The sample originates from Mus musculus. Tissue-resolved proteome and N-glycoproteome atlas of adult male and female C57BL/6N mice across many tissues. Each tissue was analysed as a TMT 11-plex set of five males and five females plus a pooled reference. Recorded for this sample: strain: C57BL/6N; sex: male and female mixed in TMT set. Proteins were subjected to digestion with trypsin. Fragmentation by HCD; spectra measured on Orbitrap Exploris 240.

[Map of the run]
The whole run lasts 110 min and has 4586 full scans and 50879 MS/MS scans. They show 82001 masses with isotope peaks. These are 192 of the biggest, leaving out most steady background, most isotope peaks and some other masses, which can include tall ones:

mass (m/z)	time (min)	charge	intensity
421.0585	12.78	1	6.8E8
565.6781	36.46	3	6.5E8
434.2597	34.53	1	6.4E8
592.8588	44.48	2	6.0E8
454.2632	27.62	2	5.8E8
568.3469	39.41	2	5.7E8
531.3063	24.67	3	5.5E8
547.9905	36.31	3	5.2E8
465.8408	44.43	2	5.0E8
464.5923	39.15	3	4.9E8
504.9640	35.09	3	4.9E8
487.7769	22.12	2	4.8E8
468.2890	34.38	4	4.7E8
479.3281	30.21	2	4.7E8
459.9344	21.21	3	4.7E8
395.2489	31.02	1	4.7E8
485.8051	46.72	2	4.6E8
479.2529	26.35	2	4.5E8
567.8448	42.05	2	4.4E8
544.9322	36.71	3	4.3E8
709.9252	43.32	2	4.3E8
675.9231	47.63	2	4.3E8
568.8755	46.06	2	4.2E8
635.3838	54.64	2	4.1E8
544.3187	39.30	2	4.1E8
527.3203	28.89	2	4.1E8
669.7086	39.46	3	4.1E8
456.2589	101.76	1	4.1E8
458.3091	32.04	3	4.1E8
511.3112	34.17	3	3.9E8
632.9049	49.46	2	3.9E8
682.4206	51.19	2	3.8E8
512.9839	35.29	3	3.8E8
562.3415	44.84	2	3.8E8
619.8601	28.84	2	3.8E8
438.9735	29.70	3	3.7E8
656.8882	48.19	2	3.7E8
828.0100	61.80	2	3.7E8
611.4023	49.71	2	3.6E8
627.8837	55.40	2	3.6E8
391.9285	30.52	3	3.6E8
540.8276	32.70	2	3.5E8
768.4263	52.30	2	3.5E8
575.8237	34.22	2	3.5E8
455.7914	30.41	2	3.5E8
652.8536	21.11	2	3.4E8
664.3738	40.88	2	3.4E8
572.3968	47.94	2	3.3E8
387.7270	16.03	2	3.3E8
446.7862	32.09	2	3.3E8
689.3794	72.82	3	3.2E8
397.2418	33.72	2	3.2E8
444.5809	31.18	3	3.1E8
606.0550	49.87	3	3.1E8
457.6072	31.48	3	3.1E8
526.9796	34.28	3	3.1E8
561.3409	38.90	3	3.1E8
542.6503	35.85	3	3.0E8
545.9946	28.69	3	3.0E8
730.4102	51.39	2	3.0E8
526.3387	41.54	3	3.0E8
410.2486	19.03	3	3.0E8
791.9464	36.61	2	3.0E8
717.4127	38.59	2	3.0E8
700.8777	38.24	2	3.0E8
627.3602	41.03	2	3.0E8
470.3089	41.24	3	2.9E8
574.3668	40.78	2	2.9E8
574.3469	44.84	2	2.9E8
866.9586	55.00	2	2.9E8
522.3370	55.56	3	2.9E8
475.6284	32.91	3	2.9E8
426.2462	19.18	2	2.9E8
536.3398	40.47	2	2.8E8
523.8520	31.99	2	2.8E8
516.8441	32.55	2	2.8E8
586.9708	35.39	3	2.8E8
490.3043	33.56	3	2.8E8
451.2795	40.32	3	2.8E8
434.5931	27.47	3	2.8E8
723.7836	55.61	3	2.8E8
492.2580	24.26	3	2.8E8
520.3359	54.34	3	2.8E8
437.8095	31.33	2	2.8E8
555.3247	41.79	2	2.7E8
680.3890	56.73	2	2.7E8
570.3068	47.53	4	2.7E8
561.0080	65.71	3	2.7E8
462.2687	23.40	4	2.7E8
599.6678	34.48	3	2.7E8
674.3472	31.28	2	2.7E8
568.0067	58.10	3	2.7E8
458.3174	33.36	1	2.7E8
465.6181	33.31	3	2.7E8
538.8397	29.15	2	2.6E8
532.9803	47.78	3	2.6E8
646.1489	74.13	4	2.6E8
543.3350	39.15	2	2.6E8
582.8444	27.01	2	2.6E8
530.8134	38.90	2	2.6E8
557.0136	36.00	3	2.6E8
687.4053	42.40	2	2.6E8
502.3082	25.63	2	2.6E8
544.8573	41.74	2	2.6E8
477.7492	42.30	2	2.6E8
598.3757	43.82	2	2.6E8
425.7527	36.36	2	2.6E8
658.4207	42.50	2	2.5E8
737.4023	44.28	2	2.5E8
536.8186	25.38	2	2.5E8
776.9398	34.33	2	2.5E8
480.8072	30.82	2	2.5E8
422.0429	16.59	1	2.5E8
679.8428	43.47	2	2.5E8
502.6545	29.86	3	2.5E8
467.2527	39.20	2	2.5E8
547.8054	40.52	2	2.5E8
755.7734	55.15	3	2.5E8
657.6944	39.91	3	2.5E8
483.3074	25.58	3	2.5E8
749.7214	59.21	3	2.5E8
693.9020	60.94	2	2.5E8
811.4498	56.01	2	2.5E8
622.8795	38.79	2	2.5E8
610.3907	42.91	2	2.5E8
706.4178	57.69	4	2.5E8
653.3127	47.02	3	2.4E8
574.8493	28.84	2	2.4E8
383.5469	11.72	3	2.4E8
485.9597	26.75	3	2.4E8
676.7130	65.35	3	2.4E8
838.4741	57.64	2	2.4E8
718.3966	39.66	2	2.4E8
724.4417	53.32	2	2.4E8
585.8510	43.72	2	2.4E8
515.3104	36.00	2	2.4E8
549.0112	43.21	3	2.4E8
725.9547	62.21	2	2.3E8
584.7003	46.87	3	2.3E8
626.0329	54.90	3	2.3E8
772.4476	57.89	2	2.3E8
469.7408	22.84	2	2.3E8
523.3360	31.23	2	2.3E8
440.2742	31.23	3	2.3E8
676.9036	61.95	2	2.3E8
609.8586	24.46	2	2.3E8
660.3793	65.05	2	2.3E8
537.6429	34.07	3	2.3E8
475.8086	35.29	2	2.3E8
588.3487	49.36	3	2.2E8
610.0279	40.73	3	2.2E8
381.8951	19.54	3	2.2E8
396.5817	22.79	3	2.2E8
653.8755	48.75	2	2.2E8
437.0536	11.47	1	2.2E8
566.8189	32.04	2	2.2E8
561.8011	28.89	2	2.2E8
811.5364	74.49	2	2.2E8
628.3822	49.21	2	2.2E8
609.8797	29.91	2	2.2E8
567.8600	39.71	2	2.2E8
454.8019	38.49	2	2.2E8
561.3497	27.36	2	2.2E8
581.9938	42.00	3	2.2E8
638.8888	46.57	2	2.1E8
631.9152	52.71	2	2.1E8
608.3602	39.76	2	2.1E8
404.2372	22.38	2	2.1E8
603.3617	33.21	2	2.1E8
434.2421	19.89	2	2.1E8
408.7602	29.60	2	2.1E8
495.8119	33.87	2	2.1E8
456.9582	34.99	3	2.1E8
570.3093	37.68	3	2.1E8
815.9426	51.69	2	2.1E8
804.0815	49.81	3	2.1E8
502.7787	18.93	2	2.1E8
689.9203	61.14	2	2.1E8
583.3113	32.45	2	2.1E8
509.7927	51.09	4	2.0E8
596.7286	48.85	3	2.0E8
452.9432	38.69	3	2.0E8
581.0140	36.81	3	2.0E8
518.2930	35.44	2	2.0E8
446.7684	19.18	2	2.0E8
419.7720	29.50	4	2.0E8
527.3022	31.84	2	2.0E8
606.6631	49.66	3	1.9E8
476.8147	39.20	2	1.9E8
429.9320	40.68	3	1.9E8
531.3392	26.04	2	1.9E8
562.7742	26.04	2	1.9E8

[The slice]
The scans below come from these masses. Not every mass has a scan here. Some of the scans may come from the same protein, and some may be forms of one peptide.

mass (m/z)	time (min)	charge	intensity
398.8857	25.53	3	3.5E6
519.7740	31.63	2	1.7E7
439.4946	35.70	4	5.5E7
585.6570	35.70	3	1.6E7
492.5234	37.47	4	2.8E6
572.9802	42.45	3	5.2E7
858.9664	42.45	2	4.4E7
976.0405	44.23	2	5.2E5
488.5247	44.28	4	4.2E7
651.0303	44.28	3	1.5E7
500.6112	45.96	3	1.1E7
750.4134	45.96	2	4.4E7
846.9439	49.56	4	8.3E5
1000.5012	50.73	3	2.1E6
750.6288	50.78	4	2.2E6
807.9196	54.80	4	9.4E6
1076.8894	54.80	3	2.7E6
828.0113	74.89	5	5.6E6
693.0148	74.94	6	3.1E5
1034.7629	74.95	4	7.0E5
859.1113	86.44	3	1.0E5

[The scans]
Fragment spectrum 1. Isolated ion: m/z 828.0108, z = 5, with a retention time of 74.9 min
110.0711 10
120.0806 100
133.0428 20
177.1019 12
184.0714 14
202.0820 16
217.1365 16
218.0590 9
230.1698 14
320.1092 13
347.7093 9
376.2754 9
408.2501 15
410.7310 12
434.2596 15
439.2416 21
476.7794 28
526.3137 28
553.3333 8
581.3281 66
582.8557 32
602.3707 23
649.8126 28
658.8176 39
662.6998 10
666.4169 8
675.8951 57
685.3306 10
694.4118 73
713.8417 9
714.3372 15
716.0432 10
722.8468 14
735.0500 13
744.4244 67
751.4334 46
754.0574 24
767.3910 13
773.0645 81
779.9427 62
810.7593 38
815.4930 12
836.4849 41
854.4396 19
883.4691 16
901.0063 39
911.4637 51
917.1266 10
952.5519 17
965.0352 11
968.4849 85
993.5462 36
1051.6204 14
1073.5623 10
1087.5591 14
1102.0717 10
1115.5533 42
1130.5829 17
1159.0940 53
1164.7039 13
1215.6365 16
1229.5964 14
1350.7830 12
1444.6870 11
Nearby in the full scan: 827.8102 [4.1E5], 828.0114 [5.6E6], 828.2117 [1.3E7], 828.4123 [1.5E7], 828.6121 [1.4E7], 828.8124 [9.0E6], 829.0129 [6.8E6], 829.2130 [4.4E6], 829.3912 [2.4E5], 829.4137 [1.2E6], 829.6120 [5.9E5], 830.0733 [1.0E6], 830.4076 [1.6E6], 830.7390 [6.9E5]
Fragment annotation:
Imm-F: 120.0806
b7+: 968.4849
y19+++: 773.0645
b4+: 694.4118
y10++: 744.4244
b3+: 581.3281
y11++: 779.9427
y9++: 675.8951
y19++: 1159.0940
b6+: 911.4637
b5+: 751.4334
b8+: 1115.5533
y12++: 836.4849
y13++: 901.0063
y20+++: 810.7593
y15++: 993.5462
y8++: 582.8557
y6++: 476.7794
y7++: 526.3137
y18+++: 754.0574
y3+: 602.3707
Imm-C(cam): 133.0428
y21+++: 854.4396
y18++: 1130.5829
y6+: 952.5519
NS internal: 202.0820
a6+: 883.4691
y20++: 1215.6365
b2+: 434.2596
y5++: 408.2501
a8+: 1087.5591
b9+: 1229.5964
whole tag: 230.1698
NS-H2O internal: 184.0714
y7+: 1051.6204
y17+++: 735.0500
GMM internal: 320.1092
y8+: 1164.7039
y5+: 815.4930
y9+: 1350.7830
b12+: 1444.6870
y14++: 965.0352
y23+++: 917.1266
y17++: 1102.0717
Imm-H: 110.0711
y16++: 1073.5623
y16+++: 716.0432
y15+++: 662.6998
y1+: 376.2754
GC(cam) internal: 218.0590
a3+: 553.3333
a4+: 666.4169
Best match: (tmt)-GFFLGC(cam)GFNSAGMMLGGGC(cam)GQELAHWIVHGRPEK(tmt)
Assignment confidence: confident

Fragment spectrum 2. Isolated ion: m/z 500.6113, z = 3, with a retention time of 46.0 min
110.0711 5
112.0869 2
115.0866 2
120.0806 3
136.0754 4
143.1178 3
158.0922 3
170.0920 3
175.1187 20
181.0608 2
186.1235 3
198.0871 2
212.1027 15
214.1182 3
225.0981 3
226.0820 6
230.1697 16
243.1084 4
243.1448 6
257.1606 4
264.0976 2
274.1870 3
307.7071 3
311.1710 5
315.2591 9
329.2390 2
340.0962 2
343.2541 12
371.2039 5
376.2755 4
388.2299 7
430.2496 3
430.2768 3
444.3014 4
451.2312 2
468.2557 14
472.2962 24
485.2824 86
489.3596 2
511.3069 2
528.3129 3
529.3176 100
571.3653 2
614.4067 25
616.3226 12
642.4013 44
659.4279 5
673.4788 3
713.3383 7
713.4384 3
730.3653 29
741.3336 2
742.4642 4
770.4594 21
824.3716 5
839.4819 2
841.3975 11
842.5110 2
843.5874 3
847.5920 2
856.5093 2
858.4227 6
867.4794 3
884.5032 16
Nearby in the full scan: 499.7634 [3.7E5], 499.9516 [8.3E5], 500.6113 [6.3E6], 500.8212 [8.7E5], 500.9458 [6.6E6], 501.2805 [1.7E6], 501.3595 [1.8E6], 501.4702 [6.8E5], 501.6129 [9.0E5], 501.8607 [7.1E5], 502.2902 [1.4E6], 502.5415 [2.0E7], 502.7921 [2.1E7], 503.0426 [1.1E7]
Fragment annotation:
b3+: 529.3176
y4+: 485.2824
b4+: 642.4013
y6+: 730.3653
a4+: 614.4067
b2+: 472.2962
b5+: 770.4594
y1+: 175.1187
whole tag: 230.1697
b6+: 884.5032
PN internal: 212.1027
y4-NH3+: 468.2557
y5+: 616.3226
b1+: 343.2541
y7-NH3+: 841.3975
a1+: 315.2591
y3+: 388.2299
y6-NH3+: 713.3383
y7+: 858.4227
y4++: 243.1448
PNV internal: 311.1710
y3-NH3+: 371.2039
QN internal: 243.1084
y2-NH3+: 257.1606
a5+: 742.4642
a2+: 444.3014
y2+: 274.1870
y1-NH3+: 158.0922
NV-CO internal: 186.1235
NV internal: 214.1182
b6-NH3+: 867.4794
a6+: 856.5093
b3-H2O+: 511.3069
Imm-R-NH3: 112.0869
Best match: (tmt)-IEGIQNMPNVR
Assignment confidence: confident

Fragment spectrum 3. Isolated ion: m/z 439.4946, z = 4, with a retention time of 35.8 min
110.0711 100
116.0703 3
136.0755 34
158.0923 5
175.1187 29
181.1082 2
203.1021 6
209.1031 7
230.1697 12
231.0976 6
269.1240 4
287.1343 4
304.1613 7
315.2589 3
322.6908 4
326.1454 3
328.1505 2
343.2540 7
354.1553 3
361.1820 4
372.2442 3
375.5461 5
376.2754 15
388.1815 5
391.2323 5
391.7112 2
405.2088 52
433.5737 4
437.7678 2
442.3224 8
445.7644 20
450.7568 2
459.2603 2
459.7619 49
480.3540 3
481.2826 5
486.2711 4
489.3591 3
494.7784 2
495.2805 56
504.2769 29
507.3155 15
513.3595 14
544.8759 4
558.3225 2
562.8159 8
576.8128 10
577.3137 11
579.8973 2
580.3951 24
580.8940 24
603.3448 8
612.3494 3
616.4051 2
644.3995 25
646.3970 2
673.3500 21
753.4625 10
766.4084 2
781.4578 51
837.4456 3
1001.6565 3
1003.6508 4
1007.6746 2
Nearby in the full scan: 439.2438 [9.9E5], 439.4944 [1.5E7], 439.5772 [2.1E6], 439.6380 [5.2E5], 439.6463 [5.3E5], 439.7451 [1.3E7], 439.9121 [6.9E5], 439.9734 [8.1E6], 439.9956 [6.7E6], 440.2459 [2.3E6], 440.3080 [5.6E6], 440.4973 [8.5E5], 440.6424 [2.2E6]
Fragment annotation:
Imm-H: 110.0711
b7++: 495.2805
y3+: 405.2088
b5+: 781.4578
b6++: 459.7619
Imm-Y: 136.0755
y1+: 175.1187
y4+: 504.2769
b4+: 644.3995
b3+: 513.3595
whole tag: 230.1697
b8++ M+1: 577.3137
b8++: 576.8128
a5+: 753.4625
y5+: 603.3448
b2+: 442.3224
y2+: 304.1613
HA internal: 209.1031
b1+: 343.2540
TE internal: 231.0976
TE-CO internal: 203.1021
b5++: 391.2323
y1-NH3+: 158.0923
y3-NH3+: 388.1815
y4-H2O+: 486.2711
y2-NH3+: 287.1343
a1+: 315.2589
y7+: 837.4456
HA-CO internal: 181.1082
b6-H2O++: 450.7568
a4+: 616.4051
y6+: 766.4084
Best match: (tmt)-LVAMHHAYVVTER
Assignment confidence: confident

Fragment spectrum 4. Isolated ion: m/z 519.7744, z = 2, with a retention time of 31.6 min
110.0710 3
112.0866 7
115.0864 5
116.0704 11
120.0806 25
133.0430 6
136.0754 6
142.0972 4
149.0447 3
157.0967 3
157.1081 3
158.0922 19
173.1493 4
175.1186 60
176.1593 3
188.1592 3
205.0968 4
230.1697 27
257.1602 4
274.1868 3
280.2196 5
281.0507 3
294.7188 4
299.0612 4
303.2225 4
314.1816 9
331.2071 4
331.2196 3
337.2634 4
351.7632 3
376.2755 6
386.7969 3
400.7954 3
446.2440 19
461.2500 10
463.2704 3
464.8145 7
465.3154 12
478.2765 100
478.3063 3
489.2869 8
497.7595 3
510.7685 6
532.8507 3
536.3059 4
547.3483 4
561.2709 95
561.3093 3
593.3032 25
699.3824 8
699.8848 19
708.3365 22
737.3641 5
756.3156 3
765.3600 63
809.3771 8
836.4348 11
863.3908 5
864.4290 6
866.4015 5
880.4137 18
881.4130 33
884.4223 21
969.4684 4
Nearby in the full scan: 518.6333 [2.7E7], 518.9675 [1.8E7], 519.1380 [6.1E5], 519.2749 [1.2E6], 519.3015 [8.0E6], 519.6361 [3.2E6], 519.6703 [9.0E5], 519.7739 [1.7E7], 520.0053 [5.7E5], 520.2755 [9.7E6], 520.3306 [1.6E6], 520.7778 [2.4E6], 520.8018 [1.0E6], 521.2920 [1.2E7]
Fragment annotation:
y4+: 478.2765
b3+: 561.2709
b5+: 765.3600
y1+: 175.1186
whole tag: 230.1697
Imm-F: 120.0806
y5+: 593.3032
b4+: 708.3365
b2+: 446.2440
y1-NH3+: 158.0922
a6+: 836.4348
y4-NH3+: 461.2500
y3-NH3+: 314.1816
Imm-R-NH3: 112.0866
b6+: 864.4290
precursor-H2O++: 510.7685
a5+: 737.3641
y3+: 331.2071
y2-NH3+: 257.1602
FG internal: 205.0968
a1+: 303.2225
y1-H2O+: 157.1081
b1+: 331.2196
GV internal: 157.0967
y2+: 274.1868
Best match: (tmt)-TDDFGVR
Assignment confidence: confident

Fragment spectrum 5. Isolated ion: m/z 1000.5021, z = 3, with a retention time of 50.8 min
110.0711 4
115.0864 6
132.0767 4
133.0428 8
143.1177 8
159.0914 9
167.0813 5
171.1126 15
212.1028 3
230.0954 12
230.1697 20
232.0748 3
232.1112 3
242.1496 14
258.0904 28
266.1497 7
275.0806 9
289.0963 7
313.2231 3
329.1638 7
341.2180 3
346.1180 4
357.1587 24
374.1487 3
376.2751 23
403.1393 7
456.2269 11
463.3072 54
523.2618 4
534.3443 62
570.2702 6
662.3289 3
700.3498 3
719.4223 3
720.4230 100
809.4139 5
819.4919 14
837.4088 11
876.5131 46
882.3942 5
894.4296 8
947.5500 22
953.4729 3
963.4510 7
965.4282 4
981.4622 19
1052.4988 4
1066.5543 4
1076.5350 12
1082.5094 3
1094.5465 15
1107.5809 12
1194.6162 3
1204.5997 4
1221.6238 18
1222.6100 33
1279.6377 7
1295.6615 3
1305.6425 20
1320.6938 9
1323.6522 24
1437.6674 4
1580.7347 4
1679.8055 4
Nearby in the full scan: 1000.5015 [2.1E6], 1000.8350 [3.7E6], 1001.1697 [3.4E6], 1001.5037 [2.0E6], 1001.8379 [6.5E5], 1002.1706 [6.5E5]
Fragment annotation:
y4+: 720.4230
y3+: 534.3443
y2+: 463.3072
y6+: 876.5131
b12+: 1222.6100
PC(cam) internal: 258.0904
PC(cam)V internal: 357.1587
b13+: 1323.6522
y1+: 376.2751
y7+: 947.5500
whole tag: 230.1697
b13-H2O+: 1305.6425
b10+: 981.4622
y9+: 1221.6238
b11+: 1094.5465
b2+: 171.1126
y5+: 819.4919
b3+: 242.1496
PC(cam)-CO internal: 230.0954
y8+: 1107.5809
b11-H2O+: 1076.5350
PC(cam)VV internal: 456.2269
b8+: 837.4088
y10+: 1320.6938
NC(cam) internal: 275.0806
Imm-W: 159.0914
Imm-C(cam): 133.0428
b9+: 894.4296
a2+: 143.1177
NC(cam)AG internal: 403.1393
b10-H2O+: 963.4510
C(cam)AG internal: 289.0963
PC(cam)VVN internal: 570.2702
a8+: 809.4139
NC(cam)A internal: 346.1180
Imm-H: 110.0711
a11+: 1066.5543
b12-H2O+: 1204.5997
b16+: 1679.8055
b15+: 1580.7347
a4+: 313.2231
VNC(cam) internal: 374.1487
b7+: 700.3498
a13+: 1295.6615
y15++: 953.4729
b4+: 341.2180
b13++: 662.3289
C(cam)A internal: 232.0748
a12+: 1194.6162
Best match: VAAVETEHGSIQTPC(cam)VVNC(cam)AGVWASK(tmt)
Assignment confidence: confident

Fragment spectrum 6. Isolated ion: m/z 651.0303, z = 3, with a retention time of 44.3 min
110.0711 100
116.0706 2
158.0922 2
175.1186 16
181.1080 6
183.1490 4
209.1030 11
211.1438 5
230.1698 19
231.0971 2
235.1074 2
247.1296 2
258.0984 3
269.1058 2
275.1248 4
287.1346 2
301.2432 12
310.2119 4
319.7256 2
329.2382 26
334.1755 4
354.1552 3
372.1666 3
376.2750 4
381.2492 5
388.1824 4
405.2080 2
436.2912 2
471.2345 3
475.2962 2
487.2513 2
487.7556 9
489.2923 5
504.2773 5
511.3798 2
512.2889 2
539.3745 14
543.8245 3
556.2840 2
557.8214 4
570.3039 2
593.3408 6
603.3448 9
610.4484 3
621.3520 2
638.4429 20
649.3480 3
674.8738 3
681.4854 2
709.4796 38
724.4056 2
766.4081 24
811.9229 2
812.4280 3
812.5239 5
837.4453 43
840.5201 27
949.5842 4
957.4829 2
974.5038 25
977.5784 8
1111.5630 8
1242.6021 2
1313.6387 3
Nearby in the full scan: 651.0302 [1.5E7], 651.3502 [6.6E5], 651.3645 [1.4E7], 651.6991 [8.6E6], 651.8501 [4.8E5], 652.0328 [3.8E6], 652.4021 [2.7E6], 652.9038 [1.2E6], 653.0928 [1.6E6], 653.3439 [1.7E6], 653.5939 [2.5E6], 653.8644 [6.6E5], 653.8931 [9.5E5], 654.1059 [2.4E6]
Against scan 3, this peptide measures about 196.12 Da heavier. Shared peaks include that scan's y1+, y3+, y4+, y5+, y6+ and y7+. Moved by the same mass: scan 3's b1+ to 539.3745 (b3+ here), b2+ to 638.4429 (b4+ here), b3+ to 709.4796 (b5+ here), b4+ to 840.5201 (b6+ here), b5+ to 977.5784 (b7+ here).
Fragment annotation:
Imm-H: 110.0711
y7+: 837.4453
b5+: 709.4796
b6+: 840.5201
b1+: 329.2382
y8+: 974.5038
y6+: 766.4081
b4+: 638.4429
whole tag: 230.1698
y1+: 175.1186
b3+: 539.3745
a1+: 301.2432
HA internal: 209.1030
y8++: 487.7556
y5+: 603.3448
b7+: 977.5784
y9+: 1111.5630
b9++: 593.3408
HA-CO internal: 181.1080
a6+: 812.5239
y4+: 504.2773
PLVA internal: 381.2492
b7++: 489.2923
PL internal: 211.1438
a7+: 949.5842
b8++: 557.8214
HH internal: 275.1248
AYV internal: 334.1755
PL-CO internal: 183.1490
PLV internal: 310.2119
y3-NH3+: 388.1824
y14++ M+1: 812.4280
HAYV internal: 471.2345
a4+: 610.4484
PLVAMH internal: 649.3480
HAY internal: 372.1666
b10++: 674.8738
y11+: 1313.6387
PLVAM internal: 512.2889
y10+: 1242.6021
y9++: 556.2840
HH-CO internal: 247.1296
y1-NH3+: 158.0922
a3+: 511.3798
MH internal: 269.1058
TE internal: 231.0971
b11++: 724.4056
AY internal: 235.1074
y3+: 405.2080
a5+: 681.4854
y4-NH3+: 487.2513
y14++: 811.9229
y2-NH3+: 287.1346
y8-NH3+: 957.4829
Best match: (tmt)-VPLVAMHHAYVVTER
Assignment confidence: confident

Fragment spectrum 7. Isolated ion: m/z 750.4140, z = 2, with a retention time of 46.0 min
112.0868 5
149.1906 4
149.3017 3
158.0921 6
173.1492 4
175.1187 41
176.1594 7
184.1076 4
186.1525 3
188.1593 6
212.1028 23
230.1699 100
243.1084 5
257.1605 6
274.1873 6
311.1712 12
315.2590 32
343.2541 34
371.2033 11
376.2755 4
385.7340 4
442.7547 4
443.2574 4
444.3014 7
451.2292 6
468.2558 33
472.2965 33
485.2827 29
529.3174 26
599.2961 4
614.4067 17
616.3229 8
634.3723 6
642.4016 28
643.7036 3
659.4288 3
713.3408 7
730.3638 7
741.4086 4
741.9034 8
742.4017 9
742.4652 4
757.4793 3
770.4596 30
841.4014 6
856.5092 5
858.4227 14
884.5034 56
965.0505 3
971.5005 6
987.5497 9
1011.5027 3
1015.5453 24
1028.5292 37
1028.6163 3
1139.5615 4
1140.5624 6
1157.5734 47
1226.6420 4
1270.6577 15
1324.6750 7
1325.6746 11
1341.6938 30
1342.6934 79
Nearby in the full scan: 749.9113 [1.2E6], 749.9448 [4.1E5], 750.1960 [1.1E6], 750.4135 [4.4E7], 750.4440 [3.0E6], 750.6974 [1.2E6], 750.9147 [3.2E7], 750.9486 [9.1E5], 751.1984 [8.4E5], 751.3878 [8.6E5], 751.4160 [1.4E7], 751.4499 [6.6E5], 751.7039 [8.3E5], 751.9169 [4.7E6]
Same neutral mass as scan 2, in a different charge state and at about the same time. Recurring here: scan 2's b5+, b6+, y1+, y2+, y4+, y5+, y6+ and y7+.
Fragment annotation:
whole tag: 230.1699
b6+: 884.5034
y10+: 1157.5734
y1+: 175.1187
y9+: 1028.5292
b1+: 343.2541
y4-NH3+: 468.2558
b2+: 472.2965
a1+: 315.2590
b5+: 770.4596
y4+: 485.2827
b4+: 642.4016
b3+: 529.3174
b7+: 1015.5453
PN internal: 212.1028
a4+: 614.4067
y7+: 858.4227
PNV internal: 311.1712
y3-NH3+: 371.2033
precursor-NH3++ M+1: 742.4017
a7+: 987.5497
precursor-NH3++: 741.9034
y5+: 616.3229
a2+: 444.3014
y6-NH3+: 713.3408
y6+: 730.3638
y8+: 971.5005
y2-NH3+: 257.1605
y2+: 274.1873
y1-NH3+: 158.0921
y7-NH3+: 841.4014
a6+: 856.5092
QN internal: 243.1084
Imm-R-NH3: 112.0868
y10-H2O+: 1139.5615
b9+: 1226.6420
a5+: 742.4652
y5-NH3+: 599.2961
precursor-H2O++: 741.4086
PN-CO internal: 184.1076
y9-NH3+: 1011.5027
Best match: (tmt)-IEGIQNMPNVR
Assignment confidence: confident

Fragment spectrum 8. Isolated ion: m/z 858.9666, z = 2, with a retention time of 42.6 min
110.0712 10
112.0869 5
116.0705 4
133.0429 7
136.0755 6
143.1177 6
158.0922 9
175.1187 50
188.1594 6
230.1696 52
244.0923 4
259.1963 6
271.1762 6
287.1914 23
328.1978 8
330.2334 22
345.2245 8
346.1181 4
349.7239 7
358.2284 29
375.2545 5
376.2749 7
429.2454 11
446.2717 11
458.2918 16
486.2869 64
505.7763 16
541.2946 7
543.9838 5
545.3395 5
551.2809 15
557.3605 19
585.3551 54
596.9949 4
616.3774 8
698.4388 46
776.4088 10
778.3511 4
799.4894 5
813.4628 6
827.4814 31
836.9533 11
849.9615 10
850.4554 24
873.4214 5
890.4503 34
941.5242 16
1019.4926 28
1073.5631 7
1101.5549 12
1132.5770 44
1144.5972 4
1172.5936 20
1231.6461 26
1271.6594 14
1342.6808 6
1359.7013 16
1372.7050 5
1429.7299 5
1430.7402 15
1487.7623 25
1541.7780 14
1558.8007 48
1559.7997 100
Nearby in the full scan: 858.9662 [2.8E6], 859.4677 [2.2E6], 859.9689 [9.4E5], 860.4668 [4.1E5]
Fragment annotation:
b3+: 486.2869
b4+: 585.3551
whole tag: 230.1696
y1+: 175.1187
b5+: 698.4388
y10+: 1132.5770
y8+: 890.4503
b6+: 827.4814
b2+: 358.2284
y9+: 1019.4926
y11+: 1231.6461
precursor-NH3++: 850.4554
b1+: 287.1914
a2+: 330.2334
b9+: 1172.5936
a4+: 557.3605
a3+: 458.2918
y12+: 1359.7013
b7+: 941.5242
y13+: 1430.7402
b10+: 1271.6594
b8+: 1101.5549
y4+: 446.2717
y4-NH3+: 429.2454
y7+: 776.4088
precursor-H2O++: 849.9615
y1-NH3+: 158.0922
y6+: 616.3774
y3-NH3+: 328.1978
y3+: 345.2245
Imm-C(cam): 133.0429
a8+: 1073.5631
y12-NH3+: 1342.6808
y2-NH3+: 271.1762
a1+: 259.1963
b12+: 1429.7299
y5+: 545.3395
a6+: 799.4894
Imm-R-NH3: 112.0869
y8-NH3+: 873.4214
b11+: 1372.7050
NC(cam)A internal: 346.1181
EN internal: 244.0923
a9+: 1144.5972
Best match: (tmt)-GAQVIENC(cam)AVTGIR
Assignment confidence: confident

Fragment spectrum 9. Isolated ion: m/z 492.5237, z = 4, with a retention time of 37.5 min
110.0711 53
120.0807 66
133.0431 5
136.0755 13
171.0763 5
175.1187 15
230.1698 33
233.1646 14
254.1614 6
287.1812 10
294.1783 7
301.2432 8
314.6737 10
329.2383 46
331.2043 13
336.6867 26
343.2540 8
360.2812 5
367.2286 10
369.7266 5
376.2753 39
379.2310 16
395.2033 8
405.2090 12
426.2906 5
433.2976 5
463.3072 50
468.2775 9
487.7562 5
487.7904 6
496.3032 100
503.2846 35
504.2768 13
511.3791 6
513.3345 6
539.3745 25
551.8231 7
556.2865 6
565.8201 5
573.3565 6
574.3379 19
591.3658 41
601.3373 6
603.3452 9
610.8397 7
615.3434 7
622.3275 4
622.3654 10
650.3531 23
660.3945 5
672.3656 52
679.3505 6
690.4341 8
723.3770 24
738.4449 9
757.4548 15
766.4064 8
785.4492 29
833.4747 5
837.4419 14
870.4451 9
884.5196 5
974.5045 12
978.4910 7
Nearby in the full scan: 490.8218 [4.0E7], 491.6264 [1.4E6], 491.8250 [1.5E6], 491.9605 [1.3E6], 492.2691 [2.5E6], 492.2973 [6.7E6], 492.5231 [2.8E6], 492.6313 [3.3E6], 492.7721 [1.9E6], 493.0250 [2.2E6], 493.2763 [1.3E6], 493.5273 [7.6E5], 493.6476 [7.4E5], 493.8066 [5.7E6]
Against scan 6, the neutral mass is about 16.00 Da heavier. Recurring here: that scan's y3+, y4+, y5+, y6+, y7+, y8+, y8++ and y9++. Shifted by that mass, divided by the ion's charge: scan 6's b8++ to 565.8201, b9++ to 601.3373.
Fragment annotation:
Imm-H: 110.0711
b1+: 329.2383
whole tag: 230.1698
b3+: 539.3745
y1+: 175.1187
y7+: 837.4419
Imm-Y: 136.0755
y4+: 504.2768
y3+: 405.2090
y8+: 974.5045
y5+: 603.3452
y6+: 766.4064
a1+: 301.2432
y9++: 556.2865
b9++: 601.3373
a3+: 511.3791
y8++: 487.7562
b8++: 565.8201
b2+: 426.2906
Best match: (tmt)-VPLVAM(ox)HHAYVVTER
Assignment confidence: confident

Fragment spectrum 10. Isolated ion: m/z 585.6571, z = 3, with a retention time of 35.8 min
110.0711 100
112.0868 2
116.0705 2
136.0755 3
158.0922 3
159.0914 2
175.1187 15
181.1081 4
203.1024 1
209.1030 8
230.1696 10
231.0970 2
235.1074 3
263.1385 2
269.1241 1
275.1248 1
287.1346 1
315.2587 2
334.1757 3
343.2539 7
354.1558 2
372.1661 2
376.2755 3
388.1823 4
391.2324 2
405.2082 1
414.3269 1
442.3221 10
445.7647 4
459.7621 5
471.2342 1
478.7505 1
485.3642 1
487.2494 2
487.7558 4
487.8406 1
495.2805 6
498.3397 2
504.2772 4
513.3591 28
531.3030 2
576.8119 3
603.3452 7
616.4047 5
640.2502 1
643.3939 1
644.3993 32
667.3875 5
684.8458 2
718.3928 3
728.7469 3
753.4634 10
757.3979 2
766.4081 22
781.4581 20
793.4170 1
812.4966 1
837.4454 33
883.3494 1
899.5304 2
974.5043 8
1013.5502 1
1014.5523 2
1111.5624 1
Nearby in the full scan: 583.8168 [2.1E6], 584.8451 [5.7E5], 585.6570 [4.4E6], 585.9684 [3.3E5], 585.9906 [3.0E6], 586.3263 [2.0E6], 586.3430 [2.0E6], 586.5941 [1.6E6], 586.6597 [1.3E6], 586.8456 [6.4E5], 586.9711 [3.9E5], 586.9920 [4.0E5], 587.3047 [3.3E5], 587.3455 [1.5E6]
Same neutral mass as scan 3, in a different charge state and at about the same time. Recurring here: scan 3's b7++, b8++, y1+, y3+, y4+, y5+, y6+ and y7+.
Fragment annotation:
Imm-H: 110.0711
y7+: 837.4454
b4+: 644.3993
b3+: 513.3591
y6+: 766.4081
b5+: 781.4581
y1+: 175.1187
whole tag: 230.1696
a5+: 753.4634
b2+: 442.3221
y8+: 974.5043
HA internal: 209.1030
y5+: 603.3452
b1+: 343.2539
b7++: 495.2805
b6++: 459.7621
a4+: 616.4047
HA-CO internal: 181.1081
y4+: 504.2772
y8++: 487.7558
y3-NH3+: 388.1823
AYV internal: 334.1757
y1-NH3+: 158.0922
b8++: 576.8119
AY internal: 235.1074
Imm-Y: 136.0755
a1+: 315.2587
TE internal: 231.0970
Imm-R-NH3: 112.0868
HAY internal: 372.1661
YV internal: 263.1385
y4-NH3+: 487.2494
b5++: 391.2324
a3+: 485.3642
y9+: 1111.5624
y2-NH3+: 287.1346
y3+: 405.2082
HAYV internal: 471.2342
a2+: 414.3269
TE-CO internal: 203.1024
y8-H2O++: 478.7505
HH internal: 275.1248
Best match: (tmt)-LVAMHHAYVVTER
Assignment confidence: confident

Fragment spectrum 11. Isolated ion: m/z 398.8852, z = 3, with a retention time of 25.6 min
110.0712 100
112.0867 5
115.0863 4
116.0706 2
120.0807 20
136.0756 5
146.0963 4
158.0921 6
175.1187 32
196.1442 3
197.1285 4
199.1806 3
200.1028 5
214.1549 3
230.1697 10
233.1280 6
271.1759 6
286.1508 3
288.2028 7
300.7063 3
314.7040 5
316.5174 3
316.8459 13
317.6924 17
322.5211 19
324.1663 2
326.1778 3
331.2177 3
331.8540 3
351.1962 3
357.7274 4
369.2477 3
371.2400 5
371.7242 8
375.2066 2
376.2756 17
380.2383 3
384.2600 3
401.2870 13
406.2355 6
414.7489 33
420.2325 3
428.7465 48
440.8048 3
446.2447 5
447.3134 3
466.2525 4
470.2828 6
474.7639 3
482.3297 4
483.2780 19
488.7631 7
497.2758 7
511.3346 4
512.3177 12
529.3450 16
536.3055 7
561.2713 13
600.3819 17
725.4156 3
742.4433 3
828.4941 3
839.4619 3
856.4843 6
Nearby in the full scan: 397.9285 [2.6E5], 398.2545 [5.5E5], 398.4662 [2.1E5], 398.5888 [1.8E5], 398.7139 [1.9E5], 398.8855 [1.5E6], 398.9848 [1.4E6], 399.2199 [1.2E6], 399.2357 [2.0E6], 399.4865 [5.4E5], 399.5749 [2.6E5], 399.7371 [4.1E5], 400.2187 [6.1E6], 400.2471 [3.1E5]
Relative to scan 4, the neutral mass is about 156.10 Da heavier. The peaks in common include scan 4's b1+, b2+, b3+ and y1+.
Fragment annotation:
y1+: 175.1187
Imm-F: 120.0807
y5++: 317.6924
b3+: 561.2713
whole tag: 230.1697
y1-NH3+: 158.0921
y4-NH3+: 470.2828
b2+: 446.2447
Imm-R-NH3: 112.0867
b1+: 331.2177
y6++: 375.2066
Best match: (tmt)-TDDFGVRR
Assignment confidence: fairly confident

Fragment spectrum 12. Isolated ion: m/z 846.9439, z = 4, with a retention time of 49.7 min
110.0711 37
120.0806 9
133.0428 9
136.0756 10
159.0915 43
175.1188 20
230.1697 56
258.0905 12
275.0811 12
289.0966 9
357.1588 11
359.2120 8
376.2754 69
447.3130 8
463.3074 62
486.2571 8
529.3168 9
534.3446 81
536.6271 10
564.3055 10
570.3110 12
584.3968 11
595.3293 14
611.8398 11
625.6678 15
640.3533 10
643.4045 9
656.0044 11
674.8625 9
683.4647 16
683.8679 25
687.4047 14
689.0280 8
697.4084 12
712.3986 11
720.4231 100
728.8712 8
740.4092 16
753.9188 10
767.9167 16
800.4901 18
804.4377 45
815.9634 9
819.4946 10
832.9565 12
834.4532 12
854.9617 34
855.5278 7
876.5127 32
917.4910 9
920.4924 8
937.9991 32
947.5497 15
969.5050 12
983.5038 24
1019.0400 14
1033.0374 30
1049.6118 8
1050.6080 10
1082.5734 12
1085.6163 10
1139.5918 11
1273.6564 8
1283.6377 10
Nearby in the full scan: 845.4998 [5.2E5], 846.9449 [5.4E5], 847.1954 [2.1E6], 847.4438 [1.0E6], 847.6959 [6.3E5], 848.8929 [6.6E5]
Compared with scan 5, this peptide measures about 385.26 Da heavier. Shared peaks include scan 5's y1+, y2+, y3+, y4+, y5+, y6+ and y7+. Shifted by that mass, divided by the ion's charge: scan 5's b7+ to 1085.6163 (b8+ here), b13++ to 854.9617 (b14++ here).
Fragment annotation:
y4+: 720.4231
y3+: 534.3446
y1+: 376.2754
y2+: 463.3074
whole tag: 230.1697
b13++: 804.4377
Imm-W: 159.0915
Imm-H: 110.0711
b14++: 854.9617
y6+: 876.5127
b17++: 1033.0374
b11++: 683.8679
b16++: 983.5038
b12++: 740.4092
y7+: 947.5497
PC(cam) internal: 258.0905
NC(cam) internal: 275.0811
b14+++: 570.3110
b18++: 1082.5734
PC(cam)V internal: 357.1588
b9++: 611.8398
b16+++: 656.0044
b19++: 1139.5918
b13+++: 536.6271
b8+: 1085.6163
b22++: 1283.6377
y5+: 819.4946
b10++: 640.3533
C(cam)AG internal: 289.0966
Imm-C(cam): 133.0428
b11-H2O++: 674.8625
b17+++: 689.0280
b6+: 855.5278
Best match: (tmt)-RVAAVETEHGSIQTPC(cam)VVNC(cam)AGVWASK(tmt)
Assignment confidence: confident

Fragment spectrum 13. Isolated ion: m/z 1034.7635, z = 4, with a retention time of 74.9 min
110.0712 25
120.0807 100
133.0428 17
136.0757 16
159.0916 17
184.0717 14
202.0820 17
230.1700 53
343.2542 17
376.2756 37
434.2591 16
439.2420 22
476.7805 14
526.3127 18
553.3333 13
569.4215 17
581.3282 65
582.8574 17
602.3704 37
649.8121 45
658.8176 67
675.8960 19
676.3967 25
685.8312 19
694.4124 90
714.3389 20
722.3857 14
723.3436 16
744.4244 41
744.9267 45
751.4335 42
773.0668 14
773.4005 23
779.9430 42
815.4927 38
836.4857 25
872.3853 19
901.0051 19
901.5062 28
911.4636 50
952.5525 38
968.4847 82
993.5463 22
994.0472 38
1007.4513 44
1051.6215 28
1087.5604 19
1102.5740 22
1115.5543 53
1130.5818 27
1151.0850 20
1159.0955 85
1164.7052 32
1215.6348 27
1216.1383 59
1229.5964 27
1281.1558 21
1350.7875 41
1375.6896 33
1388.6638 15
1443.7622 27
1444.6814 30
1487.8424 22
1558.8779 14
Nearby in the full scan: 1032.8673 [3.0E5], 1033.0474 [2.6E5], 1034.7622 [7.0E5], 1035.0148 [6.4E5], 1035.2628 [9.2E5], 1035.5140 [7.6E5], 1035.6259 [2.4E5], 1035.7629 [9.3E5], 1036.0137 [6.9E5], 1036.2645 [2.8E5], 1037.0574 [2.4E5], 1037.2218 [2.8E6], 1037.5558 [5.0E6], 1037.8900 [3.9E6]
Same neutral mass as scan 1, at another charge and at about the same time. The peaks in common include scan 1's y11++, y12++, y13++, y15++, y18++, y19++, y19+++ and y20++.
Fragment annotation:
Imm-F: 120.0807
b4+: 694.4124
y19++: 1159.0955
b7+: 968.4847
b3+: 581.3282
y20++ M+1: 1216.1383
b8+: 1115.5543
whole tag: 230.1700
b6+: 911.4636
y10++ M+1: 744.9267
b5+: 751.4335
y11++: 779.9430
y10++: 744.4244
y9+: 1350.7875
y5+: 815.4927
y15++ M+1: 994.0472
y6+: 952.5525
y1+: 376.2756
y3+: 602.3704
y8+: 1164.7052
b12+: 1444.6814
y7+: 1051.6215
y13++ M+1: 901.5062
y18++: 1130.5818
y20++: 1215.6348
b9+: 1229.5964
y12++: 836.4857
Imm-H: 110.0712
b4-H2O+: 676.3967
y19+++ M+1: 773.4005
y15++: 993.5463
y10+: 1487.8424
y21++: 1281.1558
y13++: 901.0051
a8+: 1087.5604
y9++: 675.8960
y7++: 526.3127
Imm-W: 159.0916
Imm-C(cam): 133.0428
NS internal: 202.0820
y8++: 582.8574
b2+: 434.2591
y19+++: 773.0668
y11+: 1558.8779
NS-H2O internal: 184.0717
y6++: 476.7805
a3+: 553.3333
Best match: (tmt)-GFFLGC(cam)GFNSAGMMLGGGC(cam)GQELAHWIVHGRPEK(tmt)
Assignment confidence: confident

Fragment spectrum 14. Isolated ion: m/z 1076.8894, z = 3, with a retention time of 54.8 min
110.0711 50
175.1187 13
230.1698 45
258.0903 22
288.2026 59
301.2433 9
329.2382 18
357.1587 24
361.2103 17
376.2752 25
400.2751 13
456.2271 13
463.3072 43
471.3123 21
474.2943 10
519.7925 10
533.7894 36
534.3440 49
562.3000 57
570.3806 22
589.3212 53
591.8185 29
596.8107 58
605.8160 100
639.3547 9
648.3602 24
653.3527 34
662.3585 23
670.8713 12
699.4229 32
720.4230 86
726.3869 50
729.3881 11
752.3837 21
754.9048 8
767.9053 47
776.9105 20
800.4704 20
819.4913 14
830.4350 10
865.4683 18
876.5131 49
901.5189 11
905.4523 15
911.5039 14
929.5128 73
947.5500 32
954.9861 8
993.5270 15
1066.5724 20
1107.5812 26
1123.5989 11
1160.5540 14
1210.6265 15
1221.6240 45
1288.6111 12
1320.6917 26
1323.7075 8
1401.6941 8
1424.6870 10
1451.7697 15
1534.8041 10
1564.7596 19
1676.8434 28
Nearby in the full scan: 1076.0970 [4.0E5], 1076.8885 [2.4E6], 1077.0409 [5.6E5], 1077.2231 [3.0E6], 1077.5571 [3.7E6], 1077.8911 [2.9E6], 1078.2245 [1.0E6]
Compared with scan 5, this peptide measures about 229.16 Da heavier. The peaks in common include that scan's y3+, y4+, y5+, y6+, y7+, y8+, y9+ and y10+. Shifted by that mass: that scan's b2+ to 400.2751, b3+ to 471.3123, b4+ to 570.3806, b7+ to 929.5128, b8+ to 1066.5724.
Fragment annotation:
b10++: 605.8160
y4+: 720.4230
b7+: 929.5128
b10-H2O++: 596.8107
b9++: 562.3000
Imm-H: 110.0711
b12++: 726.3869
y6+: 876.5131
y3+: 534.3440
b13-H2O++: 767.9053
whole tag: 230.1698
y9+: 1221.6240
y2+: 463.3072
b8++: 533.7894
b11-H2O++: 653.3527
b5+: 699.4229
y7+: 947.5500
y13+: 1676.8434
y10+: 1320.6917
y8+: 1107.5812
y1+: 376.2752
PC(cam)V internal: 357.1587
b11++: 662.3585
b4+: 570.3806
PC(cam) internal: 258.0903
b3+: 471.3123
b6+: 800.4704
b13++: 776.9105
b8+: 1066.5724
b1+: 329.2382
b12+: 1451.7697
b10+: 1210.6265
b15++: 905.4523
y5+: 819.4913
b7-H2O+: 911.5039
b2+: 400.2751
PC(cam)VV internal: 456.2271
a7+: 901.5189
b9+: 1123.5989
b13-H2O+: 1534.8041
a1+: 301.2433
b11+: 1323.7075
b16++: 954.9861
Best match: (tmt)-VAAVETEHGSIQTPC(cam)VVNC(cam)AGVWASK(tmt)
Assignment confidence: confident

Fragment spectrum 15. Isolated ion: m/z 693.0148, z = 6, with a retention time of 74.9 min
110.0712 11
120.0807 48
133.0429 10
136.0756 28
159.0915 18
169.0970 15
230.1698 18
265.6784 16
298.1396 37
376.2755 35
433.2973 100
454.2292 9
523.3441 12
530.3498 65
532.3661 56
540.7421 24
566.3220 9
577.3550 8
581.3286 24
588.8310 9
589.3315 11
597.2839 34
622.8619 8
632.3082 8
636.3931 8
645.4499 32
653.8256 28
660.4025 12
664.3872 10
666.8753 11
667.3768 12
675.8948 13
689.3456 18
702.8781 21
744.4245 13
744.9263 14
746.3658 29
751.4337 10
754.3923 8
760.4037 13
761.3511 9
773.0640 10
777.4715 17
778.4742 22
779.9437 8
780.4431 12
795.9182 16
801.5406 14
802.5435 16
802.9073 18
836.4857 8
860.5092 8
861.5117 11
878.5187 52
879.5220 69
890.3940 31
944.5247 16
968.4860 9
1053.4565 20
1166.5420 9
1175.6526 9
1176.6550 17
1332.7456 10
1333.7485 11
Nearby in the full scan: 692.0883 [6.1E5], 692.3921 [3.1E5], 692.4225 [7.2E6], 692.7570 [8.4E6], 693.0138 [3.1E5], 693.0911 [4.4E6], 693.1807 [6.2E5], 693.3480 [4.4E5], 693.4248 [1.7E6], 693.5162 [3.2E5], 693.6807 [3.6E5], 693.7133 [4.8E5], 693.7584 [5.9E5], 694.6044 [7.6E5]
Fragment annotation:
Imm-F: 120.0807
y1+: 376.2755
b3+: 581.3286
whole tag: 230.1698
Imm-W: 159.0915
y10++ M+1: 744.9263
y10++: 744.4245
y9++: 675.8948
y9-NH3++: 667.3768
y11++ M+1: 780.4431
Imm-H: 110.0712
y9-NH3+: 1333.7485
y19+++: 773.0640
b5+: 751.4337
Imm-C(cam): 133.0429
b7+: 968.4860
y11++: 779.9437
y12++: 836.4857
Best match: (tmt)-GFFLGC(cam)GFNSAGM(ox)MLGGGC(cam)GQELAHWIVHGRPEK(tmt) isolated at M+1
Assignment confidence: tentative
Also possible: (tmt)-GFFLGC(cam)GFNSAGMM(ox)LGGGC(cam)GQELAHWIVHGRPEK(tmt) isolated at M+1 (tentative)
The peaks do not settle the modification site.

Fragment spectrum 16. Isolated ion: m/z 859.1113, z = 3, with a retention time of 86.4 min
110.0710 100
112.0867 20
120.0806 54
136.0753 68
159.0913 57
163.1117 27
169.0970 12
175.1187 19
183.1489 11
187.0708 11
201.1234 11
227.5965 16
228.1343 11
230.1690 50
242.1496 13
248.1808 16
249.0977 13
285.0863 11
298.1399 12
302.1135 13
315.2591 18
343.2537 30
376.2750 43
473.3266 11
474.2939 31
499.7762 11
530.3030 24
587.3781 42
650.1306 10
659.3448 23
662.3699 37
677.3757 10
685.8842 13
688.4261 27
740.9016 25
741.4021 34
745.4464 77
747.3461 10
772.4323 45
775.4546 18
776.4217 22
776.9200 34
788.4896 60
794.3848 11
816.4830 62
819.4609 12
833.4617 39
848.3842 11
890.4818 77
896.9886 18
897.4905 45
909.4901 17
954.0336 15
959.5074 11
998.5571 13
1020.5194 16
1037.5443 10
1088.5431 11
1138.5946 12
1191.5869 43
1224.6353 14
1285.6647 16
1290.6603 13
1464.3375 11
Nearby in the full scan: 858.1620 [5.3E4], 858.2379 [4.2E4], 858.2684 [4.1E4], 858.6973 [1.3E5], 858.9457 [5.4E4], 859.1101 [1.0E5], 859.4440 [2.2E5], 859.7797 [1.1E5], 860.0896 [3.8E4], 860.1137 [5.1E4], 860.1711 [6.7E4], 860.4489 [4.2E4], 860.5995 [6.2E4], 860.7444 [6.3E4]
Fragment annotation:
Imm-H: 110.0710
b6+: 890.4818
Imm-W: 159.0913
Imm-F: 120.0806
whole tag: 230.1690
y7+: 772.4323
b8+: 1191.5869
b4+: 662.3699
y5+: 530.3030
y6+: 659.3448
Imm-R-NH3: 112.0867
y1+: 175.1187
b5+: 775.4546
y8+: 909.4901
y11+: 1285.6647
y9-NH3+: 1020.5194
GAI internal: 242.1496
b9+: 1290.6603
y10+: 1138.5946
y9+: 1037.5443
Best match: (tmt)-GLFDLDWDVFTQHIEGAINR
Assignment confidence: confident

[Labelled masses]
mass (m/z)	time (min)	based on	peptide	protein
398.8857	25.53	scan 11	(tmt)-TDDFGVRR	Sardh
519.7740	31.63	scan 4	(tmt)-TDDFGVR	Sardh
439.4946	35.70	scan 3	(tmt)-LVAMHHAYVVTER	Sardh
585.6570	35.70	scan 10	(tmt)-LVAMHHAYVVTER	Sardh
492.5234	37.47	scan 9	(tmt)-VPLVAM(ox)HHAYVVTER	Sardh
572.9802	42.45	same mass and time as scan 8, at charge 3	(tmt)-GAQVIENC(cam)AVTGIR	Sardh
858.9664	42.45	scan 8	(tmt)-GAQVIENC(cam)AVTGIR	Sardh
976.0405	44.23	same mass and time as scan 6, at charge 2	(tmt)-VPLVAMHHAYVVTER	Sardh
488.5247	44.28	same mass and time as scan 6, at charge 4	(tmt)-VPLVAMHHAYVVTER	Sardh
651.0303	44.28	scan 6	(tmt)-VPLVAMHHAYVVTER	Sardh
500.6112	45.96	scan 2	(tmt)-IEGIQNMPNVR	Sardh
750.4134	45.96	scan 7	(tmt)-IEGIQNMPNVR	Sardh
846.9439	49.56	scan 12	(tmt)-RVAAVETEHGSIQTPC(cam)VVNC(cam)AGVWASK(tmt)	Sardh
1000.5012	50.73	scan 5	VAAVETEHGSIQTPC(cam)VVNC(cam)AGVWASK(tmt)	Sardh
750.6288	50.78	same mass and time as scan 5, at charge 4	VAAVETEHGSIQTPC(cam)VVNC(cam)AGVWASK(tmt)	Sardh
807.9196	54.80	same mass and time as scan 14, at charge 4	(tmt)-VAAVETEHGSIQTPC(cam)VVNC(cam)AGVWASK(tmt)	Sardh
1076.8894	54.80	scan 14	(tmt)-VAAVETEHGSIQTPC(cam)VVNC(cam)AGVWASK(tmt)	Sardh
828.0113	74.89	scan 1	(tmt)-GFFLGC(cam)GFNSAGMMLGGGC(cam)GQELAHWIVHGRPEK(tmt)	Sardh
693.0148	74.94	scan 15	(tmt)-GFFLGC(cam)GFNSAGM(ox)MLGGGC(cam)GQELAHWIVHGRPEK(tmt) isolated at M+1 (site uncertain)	Sardh
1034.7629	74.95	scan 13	(tmt)-GFFLGC(cam)GFNSAGMMLGGGC(cam)GQELAHWIVHGRPEK(tmt)	Sardh
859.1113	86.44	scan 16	(tmt)-GLFDLDWDVFTQHIEGAINR	Sardh

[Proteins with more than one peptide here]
- Scans 1, 2, 3, 4, 5, 6, 7, 8, 9, 10, 11, 12, 13, 14, 15 and 16: 10 peptides of Sarcosine dehydrogenase, mitochondrial (Sardh, Q99LB7). These scans cover residues 229-242, 245-278, 287-312, 349-368 and 403-436 of its 919 residues.